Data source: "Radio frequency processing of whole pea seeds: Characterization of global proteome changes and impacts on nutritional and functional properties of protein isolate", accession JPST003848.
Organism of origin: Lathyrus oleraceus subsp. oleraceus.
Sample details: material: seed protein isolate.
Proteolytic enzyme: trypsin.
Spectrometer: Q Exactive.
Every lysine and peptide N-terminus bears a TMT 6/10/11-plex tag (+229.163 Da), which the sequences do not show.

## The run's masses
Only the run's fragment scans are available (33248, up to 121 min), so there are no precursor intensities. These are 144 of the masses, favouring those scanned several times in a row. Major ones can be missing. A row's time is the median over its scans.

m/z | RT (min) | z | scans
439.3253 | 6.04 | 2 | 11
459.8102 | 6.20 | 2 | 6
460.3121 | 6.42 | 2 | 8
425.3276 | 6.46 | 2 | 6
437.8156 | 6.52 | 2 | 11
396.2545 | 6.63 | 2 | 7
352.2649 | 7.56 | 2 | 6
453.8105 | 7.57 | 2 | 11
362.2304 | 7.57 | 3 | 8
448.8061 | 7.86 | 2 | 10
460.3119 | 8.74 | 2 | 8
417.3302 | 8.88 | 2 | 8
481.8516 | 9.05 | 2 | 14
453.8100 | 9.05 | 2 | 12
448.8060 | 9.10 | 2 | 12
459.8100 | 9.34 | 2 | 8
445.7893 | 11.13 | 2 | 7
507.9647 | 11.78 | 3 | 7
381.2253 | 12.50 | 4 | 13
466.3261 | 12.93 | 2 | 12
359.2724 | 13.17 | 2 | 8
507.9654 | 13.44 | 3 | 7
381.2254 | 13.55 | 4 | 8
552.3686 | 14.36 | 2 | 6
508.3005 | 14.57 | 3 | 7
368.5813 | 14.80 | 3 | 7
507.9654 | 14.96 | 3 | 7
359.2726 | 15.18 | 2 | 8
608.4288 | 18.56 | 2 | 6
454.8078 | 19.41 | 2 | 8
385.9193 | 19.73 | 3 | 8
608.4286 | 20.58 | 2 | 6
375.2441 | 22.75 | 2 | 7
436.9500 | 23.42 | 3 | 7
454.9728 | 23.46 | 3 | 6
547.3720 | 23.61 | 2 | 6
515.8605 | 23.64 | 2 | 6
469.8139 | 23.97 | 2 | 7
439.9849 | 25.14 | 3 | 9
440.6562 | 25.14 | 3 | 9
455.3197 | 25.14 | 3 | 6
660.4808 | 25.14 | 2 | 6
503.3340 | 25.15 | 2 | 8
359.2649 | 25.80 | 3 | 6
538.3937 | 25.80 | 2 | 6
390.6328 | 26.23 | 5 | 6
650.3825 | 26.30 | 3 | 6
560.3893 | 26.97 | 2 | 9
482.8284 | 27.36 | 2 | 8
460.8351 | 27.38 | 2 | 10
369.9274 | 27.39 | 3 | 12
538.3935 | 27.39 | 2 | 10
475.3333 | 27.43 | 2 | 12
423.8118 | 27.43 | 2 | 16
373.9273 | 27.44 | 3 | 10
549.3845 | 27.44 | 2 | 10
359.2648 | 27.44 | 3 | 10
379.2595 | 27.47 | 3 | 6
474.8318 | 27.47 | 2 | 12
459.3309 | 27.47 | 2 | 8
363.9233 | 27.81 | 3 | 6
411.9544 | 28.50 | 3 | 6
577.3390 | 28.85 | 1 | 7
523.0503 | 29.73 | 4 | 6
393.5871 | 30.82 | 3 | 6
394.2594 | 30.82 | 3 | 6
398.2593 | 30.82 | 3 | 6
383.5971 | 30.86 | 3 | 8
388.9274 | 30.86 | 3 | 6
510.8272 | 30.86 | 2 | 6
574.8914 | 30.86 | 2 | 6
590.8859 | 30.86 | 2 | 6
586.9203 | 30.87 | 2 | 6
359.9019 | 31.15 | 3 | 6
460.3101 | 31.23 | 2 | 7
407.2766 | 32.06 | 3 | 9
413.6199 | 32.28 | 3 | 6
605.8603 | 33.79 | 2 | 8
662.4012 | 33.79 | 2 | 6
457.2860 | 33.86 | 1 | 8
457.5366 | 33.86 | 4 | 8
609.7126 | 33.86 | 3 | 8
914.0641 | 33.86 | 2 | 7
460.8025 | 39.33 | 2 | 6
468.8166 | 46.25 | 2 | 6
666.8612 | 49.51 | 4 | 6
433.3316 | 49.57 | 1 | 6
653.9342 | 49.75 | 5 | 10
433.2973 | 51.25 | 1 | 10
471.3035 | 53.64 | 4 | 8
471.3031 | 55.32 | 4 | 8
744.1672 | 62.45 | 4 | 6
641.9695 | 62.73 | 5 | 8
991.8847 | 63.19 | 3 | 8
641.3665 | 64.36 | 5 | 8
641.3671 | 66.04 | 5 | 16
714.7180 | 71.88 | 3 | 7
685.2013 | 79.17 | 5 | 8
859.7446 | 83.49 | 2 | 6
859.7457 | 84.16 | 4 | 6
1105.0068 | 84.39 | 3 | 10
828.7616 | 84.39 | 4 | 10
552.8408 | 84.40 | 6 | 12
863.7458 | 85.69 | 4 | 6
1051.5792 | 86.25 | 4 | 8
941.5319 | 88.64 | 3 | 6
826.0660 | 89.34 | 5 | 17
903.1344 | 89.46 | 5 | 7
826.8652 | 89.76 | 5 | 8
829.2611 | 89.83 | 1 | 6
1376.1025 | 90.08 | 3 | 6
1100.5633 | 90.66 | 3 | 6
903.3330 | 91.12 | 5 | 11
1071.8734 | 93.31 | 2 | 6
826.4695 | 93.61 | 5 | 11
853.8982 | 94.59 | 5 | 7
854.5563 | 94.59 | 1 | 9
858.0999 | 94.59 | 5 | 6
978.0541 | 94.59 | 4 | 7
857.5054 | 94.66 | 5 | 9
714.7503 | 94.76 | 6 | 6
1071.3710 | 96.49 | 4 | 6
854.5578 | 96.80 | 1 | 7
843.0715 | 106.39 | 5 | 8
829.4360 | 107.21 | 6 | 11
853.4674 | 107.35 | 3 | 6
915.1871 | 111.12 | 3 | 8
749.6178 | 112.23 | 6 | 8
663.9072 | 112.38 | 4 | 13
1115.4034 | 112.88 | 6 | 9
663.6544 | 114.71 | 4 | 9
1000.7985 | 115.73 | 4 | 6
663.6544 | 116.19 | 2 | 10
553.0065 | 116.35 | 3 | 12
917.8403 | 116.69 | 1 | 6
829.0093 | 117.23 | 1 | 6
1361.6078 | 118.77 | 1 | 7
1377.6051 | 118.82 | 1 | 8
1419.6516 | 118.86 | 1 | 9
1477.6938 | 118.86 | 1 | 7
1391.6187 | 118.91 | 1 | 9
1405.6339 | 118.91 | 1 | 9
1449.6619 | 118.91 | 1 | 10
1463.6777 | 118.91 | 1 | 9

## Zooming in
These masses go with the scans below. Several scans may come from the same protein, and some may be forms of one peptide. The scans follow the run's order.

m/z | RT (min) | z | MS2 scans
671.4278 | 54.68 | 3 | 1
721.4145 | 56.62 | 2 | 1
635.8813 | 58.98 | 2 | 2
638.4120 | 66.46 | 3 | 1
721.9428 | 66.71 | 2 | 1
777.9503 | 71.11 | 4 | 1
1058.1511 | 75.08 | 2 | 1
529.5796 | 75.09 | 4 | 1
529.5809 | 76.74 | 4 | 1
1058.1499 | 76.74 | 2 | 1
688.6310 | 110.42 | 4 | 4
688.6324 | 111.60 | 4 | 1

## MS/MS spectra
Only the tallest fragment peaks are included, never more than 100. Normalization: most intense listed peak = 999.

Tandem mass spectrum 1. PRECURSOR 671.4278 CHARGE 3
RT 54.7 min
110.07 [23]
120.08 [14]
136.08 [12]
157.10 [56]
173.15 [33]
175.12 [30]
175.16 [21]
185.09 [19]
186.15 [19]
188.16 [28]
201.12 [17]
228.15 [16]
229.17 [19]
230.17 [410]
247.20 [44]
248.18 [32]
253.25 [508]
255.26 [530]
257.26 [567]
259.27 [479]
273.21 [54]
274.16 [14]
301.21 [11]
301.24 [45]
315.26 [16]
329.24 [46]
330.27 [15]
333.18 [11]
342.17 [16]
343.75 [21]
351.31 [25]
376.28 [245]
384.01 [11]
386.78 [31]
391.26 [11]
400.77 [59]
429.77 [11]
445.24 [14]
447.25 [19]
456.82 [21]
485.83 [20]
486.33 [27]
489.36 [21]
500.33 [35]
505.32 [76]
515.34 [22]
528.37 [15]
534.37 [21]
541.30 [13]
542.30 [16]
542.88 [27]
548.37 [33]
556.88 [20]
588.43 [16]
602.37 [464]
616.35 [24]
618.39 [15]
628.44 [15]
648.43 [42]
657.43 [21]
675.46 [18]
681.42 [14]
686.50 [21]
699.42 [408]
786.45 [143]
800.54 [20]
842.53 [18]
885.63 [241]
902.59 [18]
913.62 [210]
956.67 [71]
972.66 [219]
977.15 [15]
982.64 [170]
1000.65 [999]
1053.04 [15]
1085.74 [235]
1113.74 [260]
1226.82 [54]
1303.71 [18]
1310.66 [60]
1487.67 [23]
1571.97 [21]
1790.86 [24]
Best candidate: VKGGLSIISPPEK
How sure: 0.99
From: Legumin A2 (LEGA2, P15838) (or a close relative)
Peak assignments:
b6: 1000.65
y3: 602.37
whole tag: 230.17
y4: 699.42
b7: 1113.74
y1: 376.28
a5: 885.63
a7: 1085.74
a6: 972.66
b5: 913.62
b6-H2O: 982.64
y5: 786.45
y2: 505.32
b4^2+: 400.77
int SP-CO: 157.10
b8: 1226.82
b1: 329.24
a1: 301.24
b9-H2O^2+: 648.43
b7-H2O^2+: 548.37
b2^2+: 343.75
b9^2+: 657.43
b2: 686.50
b4: 800.54
int SP: 185.09
y12^2+: 842.53
int LS: 201.12
y4-H2O: 681.42

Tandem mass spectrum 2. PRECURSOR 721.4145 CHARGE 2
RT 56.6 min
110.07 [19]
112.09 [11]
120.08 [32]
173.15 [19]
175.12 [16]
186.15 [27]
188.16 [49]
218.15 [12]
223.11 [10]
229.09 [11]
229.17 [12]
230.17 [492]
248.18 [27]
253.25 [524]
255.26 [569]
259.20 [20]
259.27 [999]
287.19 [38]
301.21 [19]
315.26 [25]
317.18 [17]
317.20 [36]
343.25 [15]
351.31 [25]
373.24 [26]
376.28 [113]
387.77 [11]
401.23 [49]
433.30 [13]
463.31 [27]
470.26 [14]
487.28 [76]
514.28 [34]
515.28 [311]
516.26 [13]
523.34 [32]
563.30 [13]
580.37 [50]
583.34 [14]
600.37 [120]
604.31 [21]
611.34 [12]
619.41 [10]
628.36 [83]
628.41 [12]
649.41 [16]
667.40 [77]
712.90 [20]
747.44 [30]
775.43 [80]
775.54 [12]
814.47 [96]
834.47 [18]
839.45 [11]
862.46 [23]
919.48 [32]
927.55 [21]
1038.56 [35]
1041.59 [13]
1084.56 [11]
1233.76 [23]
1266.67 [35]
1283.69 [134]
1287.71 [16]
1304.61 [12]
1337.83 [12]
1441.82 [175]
Best candidate: GNNIFSGFK
How sure: 0.99
From: Legumin A2 (LEGA2, P15838) (or a close relative)
Peak assignments:
whole tag: 230.17
b3: 515.28
prec: 1441.82
a4: 600.37
y1: 376.28
y5: 814.47
b4: 628.36
b5: 775.43
y4: 667.40
a3: 487.28
y3: 580.37
b2: 401.23
b1: 287.19
y2: 523.34
imm(F): 120.08
b7: 919.48
a5: 747.44
a2: 373.24
b6: 862.46
y6: 927.55
a1: 259.20
prec-NH3^2+: 712.90
a6: 834.47
y7: 1041.59
b4-NH3: 611.34

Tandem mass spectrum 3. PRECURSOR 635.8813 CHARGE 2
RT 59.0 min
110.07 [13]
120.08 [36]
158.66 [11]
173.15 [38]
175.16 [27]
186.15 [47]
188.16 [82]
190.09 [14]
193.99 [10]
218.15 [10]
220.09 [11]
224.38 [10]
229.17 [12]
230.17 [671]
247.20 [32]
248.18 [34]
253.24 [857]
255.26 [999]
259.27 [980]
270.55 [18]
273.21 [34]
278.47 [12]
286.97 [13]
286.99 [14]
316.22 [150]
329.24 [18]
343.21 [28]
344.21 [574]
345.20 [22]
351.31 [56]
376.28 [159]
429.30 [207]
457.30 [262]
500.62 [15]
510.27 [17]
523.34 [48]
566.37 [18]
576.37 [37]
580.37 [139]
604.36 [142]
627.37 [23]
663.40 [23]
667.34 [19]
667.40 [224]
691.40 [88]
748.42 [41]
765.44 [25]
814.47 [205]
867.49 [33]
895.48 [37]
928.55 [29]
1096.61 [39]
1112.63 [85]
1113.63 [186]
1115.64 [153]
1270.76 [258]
Relative to scan 2, the neutral mass is about 171.07 Da lighter. Recurring here: that scan's y1, y2, y3, y4 and y5. Shifted by that mass: that scan's b3 to 344.21 (b1 here), b4 to 457.30 (b2 here), b5 to 604.36 (b3 here), b6 to 691.40 (b4 here), b7 to 748.42 (b5 here).
Best candidate: NIFSGFK
How sure: 0.99
From: Legumin A2 (LEGA2, P15838) (or a close relative)
Peak assignments:
whole tag: 230.17
b1: 344.21
b2: 457.30
prec: 1270.76
y4: 667.40
a2: 429.30
y5: 814.47
y1: 376.28
a1: 316.22
b3: 604.36
y3: 580.37
b4: 691.40
y2: 523.34
b5: 748.42
a3: 576.37
b6: 895.48
imm(F): 120.08
a6: 867.49
a4: 663.40
prec-NH3^2+: 627.37

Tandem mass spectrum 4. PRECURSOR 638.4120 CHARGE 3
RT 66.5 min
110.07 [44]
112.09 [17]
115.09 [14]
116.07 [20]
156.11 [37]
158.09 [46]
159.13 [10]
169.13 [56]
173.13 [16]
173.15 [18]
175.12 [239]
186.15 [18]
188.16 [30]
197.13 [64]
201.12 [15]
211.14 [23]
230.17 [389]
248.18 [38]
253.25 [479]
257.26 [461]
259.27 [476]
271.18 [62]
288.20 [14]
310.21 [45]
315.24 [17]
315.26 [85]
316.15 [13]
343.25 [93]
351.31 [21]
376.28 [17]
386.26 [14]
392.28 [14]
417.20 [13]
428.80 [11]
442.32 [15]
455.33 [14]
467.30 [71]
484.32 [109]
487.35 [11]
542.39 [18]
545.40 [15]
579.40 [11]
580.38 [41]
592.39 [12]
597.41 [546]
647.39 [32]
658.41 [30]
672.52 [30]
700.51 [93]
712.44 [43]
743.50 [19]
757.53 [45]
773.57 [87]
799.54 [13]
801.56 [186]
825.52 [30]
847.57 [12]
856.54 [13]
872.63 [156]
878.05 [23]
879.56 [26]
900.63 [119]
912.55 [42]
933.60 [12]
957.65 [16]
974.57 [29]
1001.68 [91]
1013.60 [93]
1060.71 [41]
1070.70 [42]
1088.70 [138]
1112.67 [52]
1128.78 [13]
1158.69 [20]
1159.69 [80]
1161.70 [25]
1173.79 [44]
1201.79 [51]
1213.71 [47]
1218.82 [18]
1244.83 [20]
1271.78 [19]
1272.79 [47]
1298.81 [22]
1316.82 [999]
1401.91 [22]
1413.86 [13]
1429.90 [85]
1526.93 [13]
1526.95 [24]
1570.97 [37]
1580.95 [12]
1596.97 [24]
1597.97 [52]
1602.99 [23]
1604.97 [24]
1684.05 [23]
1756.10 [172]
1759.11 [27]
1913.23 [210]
Best candidate: IKTVTSLDLPVLR
How sure: 0.99
From: Legumin A2 (LEGA2, P15838) (or a close relative)
Peak assignments:
b8: 1316.82
y5: 597.41
whole tag: 230.17
y1: 175.12
prec: 1913.23
b3: 801.56
a4: 872.63
b6: 1088.70
b4: 900.63
y4: 484.32
b2: 700.51
y9: 1013.60
b1: 343.25
b5: 1001.68
a3: 773.57
b9: 1429.90
a1: 315.26
y4-NH3: 467.30
int PV: 197.13
y2-NH3: 271.18
int PV-CO: 169.13
y10: 1112.67
b7: 1201.79
y11: 1213.71
y1-NH3: 158.09
int LPV: 310.21
a7: 1173.79
y6: 712.44
b6-H2O: 1070.70
y8: 912.55
a6: 1060.71
y5-NH3: 580.38
y12: 1570.97
y7: 825.52
a2: 672.52
b10: 1526.95
int LP: 211.14
a9: 1401.91
b8-H2O: 1298.81
imm(R-NH3): 112.09
int TV-CO: 173.13
int TV: 201.12
b3-H2O^2+: 392.28
y2: 288.20
int SLD: 316.15
int TSLD: 417.20
b7-H2O^2+: 592.39

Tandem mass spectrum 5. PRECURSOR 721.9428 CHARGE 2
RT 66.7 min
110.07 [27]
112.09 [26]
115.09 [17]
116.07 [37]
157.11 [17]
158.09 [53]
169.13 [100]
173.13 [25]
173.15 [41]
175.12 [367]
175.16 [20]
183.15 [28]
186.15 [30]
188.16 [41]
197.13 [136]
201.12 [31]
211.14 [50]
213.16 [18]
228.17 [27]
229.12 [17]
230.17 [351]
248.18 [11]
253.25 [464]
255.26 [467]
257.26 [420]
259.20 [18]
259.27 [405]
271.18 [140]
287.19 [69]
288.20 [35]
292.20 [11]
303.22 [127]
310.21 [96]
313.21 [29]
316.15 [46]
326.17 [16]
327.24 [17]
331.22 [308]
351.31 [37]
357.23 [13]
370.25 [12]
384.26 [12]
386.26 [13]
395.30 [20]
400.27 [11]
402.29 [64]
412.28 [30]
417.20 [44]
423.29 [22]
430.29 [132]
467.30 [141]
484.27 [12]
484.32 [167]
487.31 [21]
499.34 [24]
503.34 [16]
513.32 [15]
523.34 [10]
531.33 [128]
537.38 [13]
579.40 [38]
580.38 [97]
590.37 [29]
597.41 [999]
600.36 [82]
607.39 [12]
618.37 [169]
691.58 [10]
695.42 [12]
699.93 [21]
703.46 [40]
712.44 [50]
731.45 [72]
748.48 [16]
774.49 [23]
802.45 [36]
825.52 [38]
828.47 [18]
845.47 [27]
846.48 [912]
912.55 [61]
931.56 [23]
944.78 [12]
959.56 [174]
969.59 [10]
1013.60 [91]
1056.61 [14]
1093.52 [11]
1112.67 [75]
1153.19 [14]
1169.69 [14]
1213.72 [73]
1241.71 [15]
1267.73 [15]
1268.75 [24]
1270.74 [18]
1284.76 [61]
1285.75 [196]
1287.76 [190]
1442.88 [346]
Compared with scan 4, this peptide measures about 470.34 Da lighter. Recurring here: scan 4's y2, y4, y5, y6, y7, y8, y9 and y10. Shifted by that mass: that scan's b3 to 331.22 (b1 here), b4 to 430.29 (b2 here), b5 to 531.33 (b3 here), b6 to 618.37 (b4 here), b7 to 731.45 (b5 here).
Best candidate: TVTSLDLPVLR
How sure: 0.99
From: Legumin A2 (LEGA2, P15838) (or a close relative)
Peak assignments:
y5: 597.41
b6: 846.48
y1: 175.12
whole tag: 230.17
prec: 1442.88
b1: 331.22
b7: 959.56
b4: 618.37
y4: 484.32
y4-NH3: 467.30
y2-NH3: 271.18
int PV: 197.13
b2: 430.29
b3: 531.33
a1: 303.22
int PV-CO: 169.13
y5-NH3: 580.38
int LPV: 310.21
y9: 1013.60
b4-H2O: 600.36
y10: 1112.67
b5: 731.45
a2: 402.29
y8: 912.55
y1-NH3: 158.09
y6: 712.44
int LP: 211.14
int SLD: 316.15
int TSLD: 417.20
a5: 703.46
y7: 825.52
y2: 288.20
int VT: 201.12
b2-H2O: 412.28
a4: 590.37
int LP-CO: 183.15
imm(R-NH3): 112.09
int VT-CO: 173.13
a7: 931.56
b6-H2O: 828.47
int VL: 213.16
int LD: 229.12
y1-H2O: 157.11
int DLP: 326.17
a3: 503.34
b3-H2O: 513.32
b8: 1056.61
y3-NH3: 370.25

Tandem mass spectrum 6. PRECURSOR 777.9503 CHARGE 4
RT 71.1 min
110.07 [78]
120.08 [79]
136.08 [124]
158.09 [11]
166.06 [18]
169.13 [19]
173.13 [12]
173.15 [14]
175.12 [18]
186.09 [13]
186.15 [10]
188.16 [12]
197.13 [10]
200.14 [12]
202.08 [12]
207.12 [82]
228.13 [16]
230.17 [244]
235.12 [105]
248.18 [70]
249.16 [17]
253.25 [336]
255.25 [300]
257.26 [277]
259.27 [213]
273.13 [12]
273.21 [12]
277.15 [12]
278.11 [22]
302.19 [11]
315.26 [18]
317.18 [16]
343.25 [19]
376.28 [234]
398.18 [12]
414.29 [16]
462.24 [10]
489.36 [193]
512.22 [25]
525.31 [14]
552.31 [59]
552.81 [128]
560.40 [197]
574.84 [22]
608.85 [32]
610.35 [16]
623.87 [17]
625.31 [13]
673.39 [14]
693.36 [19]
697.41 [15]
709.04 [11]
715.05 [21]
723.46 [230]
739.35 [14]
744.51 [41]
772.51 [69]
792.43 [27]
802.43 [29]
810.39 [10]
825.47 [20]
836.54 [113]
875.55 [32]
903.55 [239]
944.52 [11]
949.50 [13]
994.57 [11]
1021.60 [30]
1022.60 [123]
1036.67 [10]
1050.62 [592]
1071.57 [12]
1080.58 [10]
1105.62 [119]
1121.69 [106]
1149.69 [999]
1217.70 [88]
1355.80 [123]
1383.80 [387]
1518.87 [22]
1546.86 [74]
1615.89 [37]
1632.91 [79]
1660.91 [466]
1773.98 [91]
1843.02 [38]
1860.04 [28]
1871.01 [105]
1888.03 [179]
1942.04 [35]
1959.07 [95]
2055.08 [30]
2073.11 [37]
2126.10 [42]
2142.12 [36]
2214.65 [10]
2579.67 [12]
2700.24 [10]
Best candidate: KNAMFVPHYNLNANSIIYALK
How sure: 0.99
From: Legumin A2 (LEGA2, P15838) (or a close relative)
Peak assignments:
b6: 1149.69
b5: 1050.62
b10: 1660.91
b8: 1383.80
whole tag: 230.17
b4: 903.55
y1: 376.28
y4: 723.46
y3: 560.40
y2: 489.36
b12: 1888.03
imm(Y): 136.08
a8: 1355.80
y5: 836.54
a6: 1121.69
b12-NH3: 1871.01
int PH: 235.12
b13: 1959.07
b11: 1773.98
int PH-CO: 207.12
a10: 1632.91
imm(F): 120.08
imm(H): 110.07
b9: 1546.86
b3: 772.51
a3: 744.51
b14: 2073.11
b15-H2O: 2142.12
b13-NH3: 1942.04
a4: 875.55
b14-H2O: 2055.08
a12: 1860.04
int PHYN: 512.22
int YN: 278.11
a9: 1518.87
int VP-CO: 169.13
int IY-CO: 249.16
b7^2+: 623.87
int NL: 228.13
int PHYNLN: 739.35
int NA: 186.09
int PHYNL: 625.31
int NS: 202.08
int IY: 277.15
int NL-CO: 200.14
b15-H2O^2+: 1071.57
int PHY: 398.18
int NA-CO: 158.09
b12^2+: 944.52
y7: 1036.67
int VP: 197.13
b15^2+: 1080.58

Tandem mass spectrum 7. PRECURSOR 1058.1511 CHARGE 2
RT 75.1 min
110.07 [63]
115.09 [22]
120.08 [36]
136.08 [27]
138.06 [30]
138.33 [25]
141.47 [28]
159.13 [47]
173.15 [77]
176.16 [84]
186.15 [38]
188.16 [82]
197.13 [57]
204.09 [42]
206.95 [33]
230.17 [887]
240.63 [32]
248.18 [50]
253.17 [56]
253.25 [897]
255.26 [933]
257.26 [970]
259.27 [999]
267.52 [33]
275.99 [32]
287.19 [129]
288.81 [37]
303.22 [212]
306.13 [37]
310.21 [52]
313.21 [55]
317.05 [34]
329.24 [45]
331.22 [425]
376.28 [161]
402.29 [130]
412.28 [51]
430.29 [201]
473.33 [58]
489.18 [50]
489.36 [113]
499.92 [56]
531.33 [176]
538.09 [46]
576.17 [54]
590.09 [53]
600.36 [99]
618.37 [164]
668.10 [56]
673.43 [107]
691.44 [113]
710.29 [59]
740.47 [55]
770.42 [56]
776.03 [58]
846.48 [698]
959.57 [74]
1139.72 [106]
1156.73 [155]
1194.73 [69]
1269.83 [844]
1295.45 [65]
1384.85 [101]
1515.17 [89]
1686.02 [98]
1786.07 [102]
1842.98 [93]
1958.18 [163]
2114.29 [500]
Relative to scan 5, this peptide measures about 672.42 Da heavier. Recurring here: scan 5's b1, b2, b3, b4, b6 and b7. Shifted by that mass: that scan's y5 to 1269.83 (y8 here), y6 to 1384.85 (y9 here), y9 to 1686.02 (y12 here).
Best candidate: TVTSLDLPVLRW[Oxidation]LK
How sure: 0.75
Lower-ranked matches: another sequence or form, probability 0.25
From: Legumin A2 (LEGA2, P15838) (or a close relative), if the peptide is right
Peak assignments:
whole tag: 230.17
y8: 1269.83
b6: 846.48
b1: 331.22
a1: 303.22
b2: 430.29
b3: 531.33
b4: 618.37
y1: 376.28
a2: 402.29
y3: 691.44
y2: 489.36
y3-H2O: 673.43
y7-NH3: 1139.72
y9: 1384.85
b4-H2O: 600.36
y12: 1686.02
b7: 959.57
y10-H2O^2+: 740.47
int LPV: 310.21
b2-H2O: 412.28

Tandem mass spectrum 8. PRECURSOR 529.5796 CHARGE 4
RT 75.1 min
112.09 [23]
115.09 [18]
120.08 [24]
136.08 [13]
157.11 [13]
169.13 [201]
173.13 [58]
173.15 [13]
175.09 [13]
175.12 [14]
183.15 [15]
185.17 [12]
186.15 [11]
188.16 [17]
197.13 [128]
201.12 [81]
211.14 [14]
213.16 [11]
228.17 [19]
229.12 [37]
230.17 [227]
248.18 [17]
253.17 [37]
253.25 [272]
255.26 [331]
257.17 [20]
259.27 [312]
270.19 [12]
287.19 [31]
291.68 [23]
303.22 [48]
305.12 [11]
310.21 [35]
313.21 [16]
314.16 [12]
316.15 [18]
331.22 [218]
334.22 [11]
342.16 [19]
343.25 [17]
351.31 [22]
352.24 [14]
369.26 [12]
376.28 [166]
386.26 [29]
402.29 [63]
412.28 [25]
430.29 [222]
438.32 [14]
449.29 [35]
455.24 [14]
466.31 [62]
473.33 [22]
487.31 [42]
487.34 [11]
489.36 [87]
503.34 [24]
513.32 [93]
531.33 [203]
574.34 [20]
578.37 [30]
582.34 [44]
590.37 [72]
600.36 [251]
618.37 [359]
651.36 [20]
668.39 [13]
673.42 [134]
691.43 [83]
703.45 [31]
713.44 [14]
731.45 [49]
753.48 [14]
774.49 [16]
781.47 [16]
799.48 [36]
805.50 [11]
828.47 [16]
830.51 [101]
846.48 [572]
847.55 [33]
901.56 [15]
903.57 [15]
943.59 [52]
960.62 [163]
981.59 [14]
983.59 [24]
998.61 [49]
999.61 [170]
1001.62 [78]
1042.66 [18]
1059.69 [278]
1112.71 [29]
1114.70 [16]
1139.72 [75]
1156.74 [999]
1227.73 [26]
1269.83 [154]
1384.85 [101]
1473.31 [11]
Relative to scan 5, this peptide measures about 672.42 Da heavier. Shared peaks include scan 5's b1, b2, b3, b4, b5 and b6. Moved by the same mass: that scan's y2 to 960.62 (y5 here), y4 to 1156.74 (y7 here), y5 to 1269.83 (y8 here), y6 to 1384.85 (y9 here).
Best candidate: TVTSLDLPVLRW[Oxidation]LK
How sure: 0.90
From: Legumin A2 (LEGA2, P15838) (or a close relative)
Peak assignments:
y7: 1156.74
b6: 846.48
b4: 618.37
y6: 1059.69
b4-H2O: 600.36
whole tag: 230.17
b2: 430.29
b1: 331.22
b3: 531.33
int PV-CO: 169.13
y1: 376.28
y5: 960.62
y8: 1269.83
y3-H2O: 673.42
int PV: 197.13
y9: 1384.85
y4-NH3: 830.51
b3-H2O: 513.32
y2: 489.36
y3: 691.43
int VT: 201.12
y7-NH3: 1139.72
a4: 590.37
a2: 402.29
int PVLR: 466.31
int VT-CO: 173.13
y5-NH3: 943.59
b5: 731.45
a1: 303.22
int LD: 229.12
int LPV: 310.21
a5: 703.45
b2-H2O: 412.28
a3: 503.34
imm(R-NH3): 112.09
y6-NH3: 1042.66
int SLD: 316.15
int PVLRW[Oxidation]L: 781.47
b6-H2O: 828.47
int LP-CO: 183.15
b5-H2O: 713.44
int LP: 211.14
int PVLRW[Oxidation]: 668.39
int LR: 270.19
int VLR: 369.26
int VL-CO: 185.17
int VL: 213.16

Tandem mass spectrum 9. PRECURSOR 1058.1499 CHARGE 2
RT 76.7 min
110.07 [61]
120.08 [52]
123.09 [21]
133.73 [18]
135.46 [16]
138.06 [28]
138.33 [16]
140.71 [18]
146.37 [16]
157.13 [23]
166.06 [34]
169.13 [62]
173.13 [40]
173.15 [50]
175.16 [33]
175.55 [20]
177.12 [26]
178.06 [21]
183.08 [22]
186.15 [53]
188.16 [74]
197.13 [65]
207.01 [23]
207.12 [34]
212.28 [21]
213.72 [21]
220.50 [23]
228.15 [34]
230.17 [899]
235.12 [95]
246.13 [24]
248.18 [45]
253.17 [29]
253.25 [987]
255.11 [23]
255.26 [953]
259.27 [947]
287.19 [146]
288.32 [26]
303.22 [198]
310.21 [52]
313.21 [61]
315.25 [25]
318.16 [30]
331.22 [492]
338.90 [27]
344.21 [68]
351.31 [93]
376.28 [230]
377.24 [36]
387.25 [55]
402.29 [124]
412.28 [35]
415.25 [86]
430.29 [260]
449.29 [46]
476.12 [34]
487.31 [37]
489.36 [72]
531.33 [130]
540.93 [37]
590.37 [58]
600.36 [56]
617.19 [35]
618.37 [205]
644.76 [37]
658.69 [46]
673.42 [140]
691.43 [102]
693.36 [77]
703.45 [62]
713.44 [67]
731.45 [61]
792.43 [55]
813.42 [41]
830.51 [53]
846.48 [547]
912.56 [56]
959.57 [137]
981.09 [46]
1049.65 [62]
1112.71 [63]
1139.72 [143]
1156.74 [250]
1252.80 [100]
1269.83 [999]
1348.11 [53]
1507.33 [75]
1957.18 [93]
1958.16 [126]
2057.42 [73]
Same neutral mass as scan 8, in a different charge state, but 2 min later. Recurring here: scan 8's b4, b5, b6, y1, y2, y3, y7 and y8.
Best candidate: TVTSLDLPVLRW[Oxidation]LK
How sure: 0.75
Lower-ranked matches: another sequence or form, probability 0.25
From: Legumin A2 (LEGA2, P15838) (or a close relative), if the peptide is right
Peak assignments:
y8: 1269.83
whole tag: 230.17
b6: 846.48
b1: 331.22
b2: 430.29
y7: 1156.74
y1: 376.28
b4: 618.37
a1: 303.22
y7-NH3: 1139.72
y3-H2O: 673.42
b7: 959.57
b3: 531.33
a2: 402.29
y3: 691.43
y8-NH3: 1252.80
y2: 489.36
b5-H2O: 713.44
a5: 703.45
b5: 731.45
a4: 590.37
b4-H2O: 600.36
y4-NH3: 830.51
int LPV: 310.21
b2-H2O: 412.28

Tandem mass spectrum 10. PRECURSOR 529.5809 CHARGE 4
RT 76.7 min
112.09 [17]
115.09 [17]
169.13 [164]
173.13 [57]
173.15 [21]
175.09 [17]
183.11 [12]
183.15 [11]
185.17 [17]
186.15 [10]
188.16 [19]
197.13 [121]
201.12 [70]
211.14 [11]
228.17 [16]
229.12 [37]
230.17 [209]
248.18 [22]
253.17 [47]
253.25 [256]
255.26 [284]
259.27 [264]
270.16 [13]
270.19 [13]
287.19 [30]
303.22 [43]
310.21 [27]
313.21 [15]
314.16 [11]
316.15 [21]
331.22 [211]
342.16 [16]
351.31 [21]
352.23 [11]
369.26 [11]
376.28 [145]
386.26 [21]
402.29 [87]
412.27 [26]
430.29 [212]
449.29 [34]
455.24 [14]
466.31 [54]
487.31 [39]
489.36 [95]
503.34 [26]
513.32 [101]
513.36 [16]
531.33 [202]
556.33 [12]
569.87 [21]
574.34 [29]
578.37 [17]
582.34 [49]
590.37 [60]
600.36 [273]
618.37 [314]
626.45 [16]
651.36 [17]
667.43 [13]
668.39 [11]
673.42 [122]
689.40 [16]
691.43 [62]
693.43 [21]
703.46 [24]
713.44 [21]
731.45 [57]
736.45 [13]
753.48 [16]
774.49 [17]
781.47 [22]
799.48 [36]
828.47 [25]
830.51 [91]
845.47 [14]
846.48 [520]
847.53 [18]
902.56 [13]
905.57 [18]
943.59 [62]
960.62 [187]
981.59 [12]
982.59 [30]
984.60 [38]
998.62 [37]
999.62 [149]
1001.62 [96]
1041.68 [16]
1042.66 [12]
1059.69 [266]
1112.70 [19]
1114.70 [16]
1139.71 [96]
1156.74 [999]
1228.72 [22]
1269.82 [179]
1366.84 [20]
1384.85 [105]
The same precursor as scan 8, but 2 min later. The peaks in common include scan 8's y1, y2, y3, y5, y6, y7, y8 and y9.
Best candidate: TVTSLDLPVLRW[Oxidation]LK
How sure: 0.90
From: Legumin A2 (LEGA2, P15838) (or a close relative)
Peak assignments:
y7: 1156.74
b6: 846.48
b4: 618.37
b4-H2O: 600.36
y6: 1059.69
b2: 430.29
b1: 331.22
whole tag: 230.17
b3: 531.33
y5: 960.62
y8: 1269.82
int PV-CO: 169.13
y1: 376.28
y3-H2O: 673.42
int PV: 197.13
y9: 1384.85
b3-H2O: 513.32
y7-NH3: 1139.71
y2: 489.36
y4-NH3: 830.51
a2: 402.29
int VT: 201.12
y3: 691.43
y5-NH3: 943.59
a4: 590.37
int VT-CO: 173.13
b5: 731.45
int PVLR: 466.31
a1: 303.22
int LD: 229.12
int LPV: 310.21
a3: 503.34
b2-H2O: 412.27
b6-H2O: 828.47
a5: 703.46
int PVLRW[Oxidation]L: 781.47
b5-H2O: 713.44
int SLD: 316.15
y7^3+: 386.26
y9-H2O: 1366.84
y4: 847.53
imm(R-NH3): 112.09
int LR: 270.19
y6-NH3: 1042.66
int VT-H2O: 183.11
int VLR: 369.26
int PVLRW[Oxidation]: 668.39
int LP: 211.14
int LP-CO: 183.15

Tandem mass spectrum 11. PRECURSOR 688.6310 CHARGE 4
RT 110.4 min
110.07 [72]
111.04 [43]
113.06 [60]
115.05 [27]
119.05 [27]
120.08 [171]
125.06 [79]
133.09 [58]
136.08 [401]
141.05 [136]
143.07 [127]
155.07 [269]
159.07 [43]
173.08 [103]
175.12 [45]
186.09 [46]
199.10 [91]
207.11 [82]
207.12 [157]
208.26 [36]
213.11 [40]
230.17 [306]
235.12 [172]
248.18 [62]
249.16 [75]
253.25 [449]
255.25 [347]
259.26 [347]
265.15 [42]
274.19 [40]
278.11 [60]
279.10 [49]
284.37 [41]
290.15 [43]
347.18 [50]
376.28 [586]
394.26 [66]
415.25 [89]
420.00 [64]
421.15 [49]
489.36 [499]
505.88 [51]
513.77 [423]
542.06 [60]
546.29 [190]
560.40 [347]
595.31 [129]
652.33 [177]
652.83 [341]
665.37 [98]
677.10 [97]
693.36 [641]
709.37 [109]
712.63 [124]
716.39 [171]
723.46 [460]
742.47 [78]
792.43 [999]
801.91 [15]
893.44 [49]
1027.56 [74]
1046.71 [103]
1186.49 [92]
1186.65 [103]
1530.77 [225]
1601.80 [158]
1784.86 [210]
Relative to scan 6, this peptide measures about 357.28 Da lighter. Recurring here: that scan's y1, y2, y3 and y4. Moved by the same mass: that scan's b6 to 792.43 (b5 here), b12 to 1530.77 (b11 here), b13 to 1601.80 (b12 here).
Best candidate: NAMFVPHYNLNANSIIYALK
How sure: 0.99
From: Legumin A2 (LEGA2, P15838) (or a close relative)
Peak assignments:
b5: 792.43
b4: 693.36
y1: 376.28
y2: 489.36
y4: 723.46
b7^2+: 513.77
imm(Y): 136.08
y3: 560.40
whole tag: 230.17
b11: 1530.77
b14-H2O: 1784.86
b3: 546.29
b9^2+: 652.33
int PH: 235.12
imm(F): 120.08
b12: 1601.80
int PH-CO: 207.12
b8^2+: 595.31
a4: 665.37
b2: 415.25
imm(H): 110.07
int YN: 278.11
b14-NH3^2+: 893.44
int NA: 186.09

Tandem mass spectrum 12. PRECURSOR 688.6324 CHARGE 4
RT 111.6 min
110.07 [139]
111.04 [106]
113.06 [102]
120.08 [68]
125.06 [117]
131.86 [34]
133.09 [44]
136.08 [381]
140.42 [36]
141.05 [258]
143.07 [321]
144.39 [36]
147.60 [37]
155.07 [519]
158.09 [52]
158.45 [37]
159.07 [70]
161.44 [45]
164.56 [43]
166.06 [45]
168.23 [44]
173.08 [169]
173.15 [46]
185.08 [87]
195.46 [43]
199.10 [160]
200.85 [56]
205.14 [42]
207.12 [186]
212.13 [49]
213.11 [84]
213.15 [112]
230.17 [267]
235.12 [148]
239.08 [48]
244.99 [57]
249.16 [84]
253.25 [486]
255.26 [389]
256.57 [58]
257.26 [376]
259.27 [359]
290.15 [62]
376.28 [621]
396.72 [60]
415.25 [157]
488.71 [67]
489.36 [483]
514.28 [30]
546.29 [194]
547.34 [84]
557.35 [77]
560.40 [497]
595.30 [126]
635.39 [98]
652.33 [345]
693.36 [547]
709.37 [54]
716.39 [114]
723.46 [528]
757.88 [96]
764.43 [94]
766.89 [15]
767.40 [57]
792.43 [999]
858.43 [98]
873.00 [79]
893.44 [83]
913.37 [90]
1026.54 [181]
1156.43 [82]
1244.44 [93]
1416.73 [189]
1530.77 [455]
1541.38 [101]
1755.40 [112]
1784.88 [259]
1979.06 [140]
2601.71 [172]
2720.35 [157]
Same precursor as scan 11. The peaks in common include scan 11's b5, b8^2+, b9^2+, b11, y1, y2, y3 and y4.
Best candidate: NAMFVPHYNLNANSIIYALK
How sure: 0.99
From: Legumin A2 (LEGA2, P15838) (or a close relative)
Peak assignments:
b5: 792.43
y1: 376.28
b4: 693.36
y4: 723.46
y3: 560.40
y2: 489.36
b11: 1530.77
imm(Y): 136.08
b9^2+: 652.33
whole tag: 230.17
b14-H2O: 1784.88
b3: 546.29
b10: 1416.73
b7: 1026.54
b2: 415.25
int PH: 235.12
imm(H): 110.07
b8^2+: 595.30
b13^2+: 858.43
a5: 764.43
imm(F): 120.08

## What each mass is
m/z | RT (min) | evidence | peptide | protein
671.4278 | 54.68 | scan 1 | VKGGLSIISPPEK | LEGA2 (or a close relative)
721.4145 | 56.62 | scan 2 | GNNIFSGFK | LEGA2 (or a close relative)
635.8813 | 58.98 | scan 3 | NIFSGFK | LEGA2 (or a close relative)
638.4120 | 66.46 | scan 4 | IKTVTSLDLPVLR | LEGA2 (or a close relative)
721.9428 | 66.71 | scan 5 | TVTSLDLPVLR | LEGA2 (or a close relative)
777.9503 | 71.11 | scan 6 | KNAMFVPHYNLNANSIIYALK | LEGA2 (or a close relative)
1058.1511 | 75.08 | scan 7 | TVTSLDLPVLRW[Oxidation]LK (uncertain) | LEGA2 (or a close relative), if the peptide is right
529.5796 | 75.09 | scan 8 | TVTSLDLPVLRW[Oxidation]LK | LEGA2 (or a close relative)
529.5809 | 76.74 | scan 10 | TVTSLDLPVLRW[Oxidation]LK | LEGA2 (or a close relative)
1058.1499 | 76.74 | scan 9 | TVTSLDLPVLRW[Oxidation]LK (uncertain) | LEGA2 (or a close relative), if the peptide is right
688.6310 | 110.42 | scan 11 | NAMFVPHYNLNANSIIYALK | LEGA2 (or a close relative)
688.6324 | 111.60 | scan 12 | NAMFVPHYNLNANSIIYALK | LEGA2 (or a close relative)

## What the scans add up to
- Scans 1, 2, 3, 4, 5, 6, 8, 10, 11 and 12: 8 peptides of Legumin A2 (LEGA2, P15838). These scans cover residues 209-217, 250-262, 366-381 and 391-411 of its 520 residues. Each could also come from a close relative. Scans 7 and 9 may belong here too.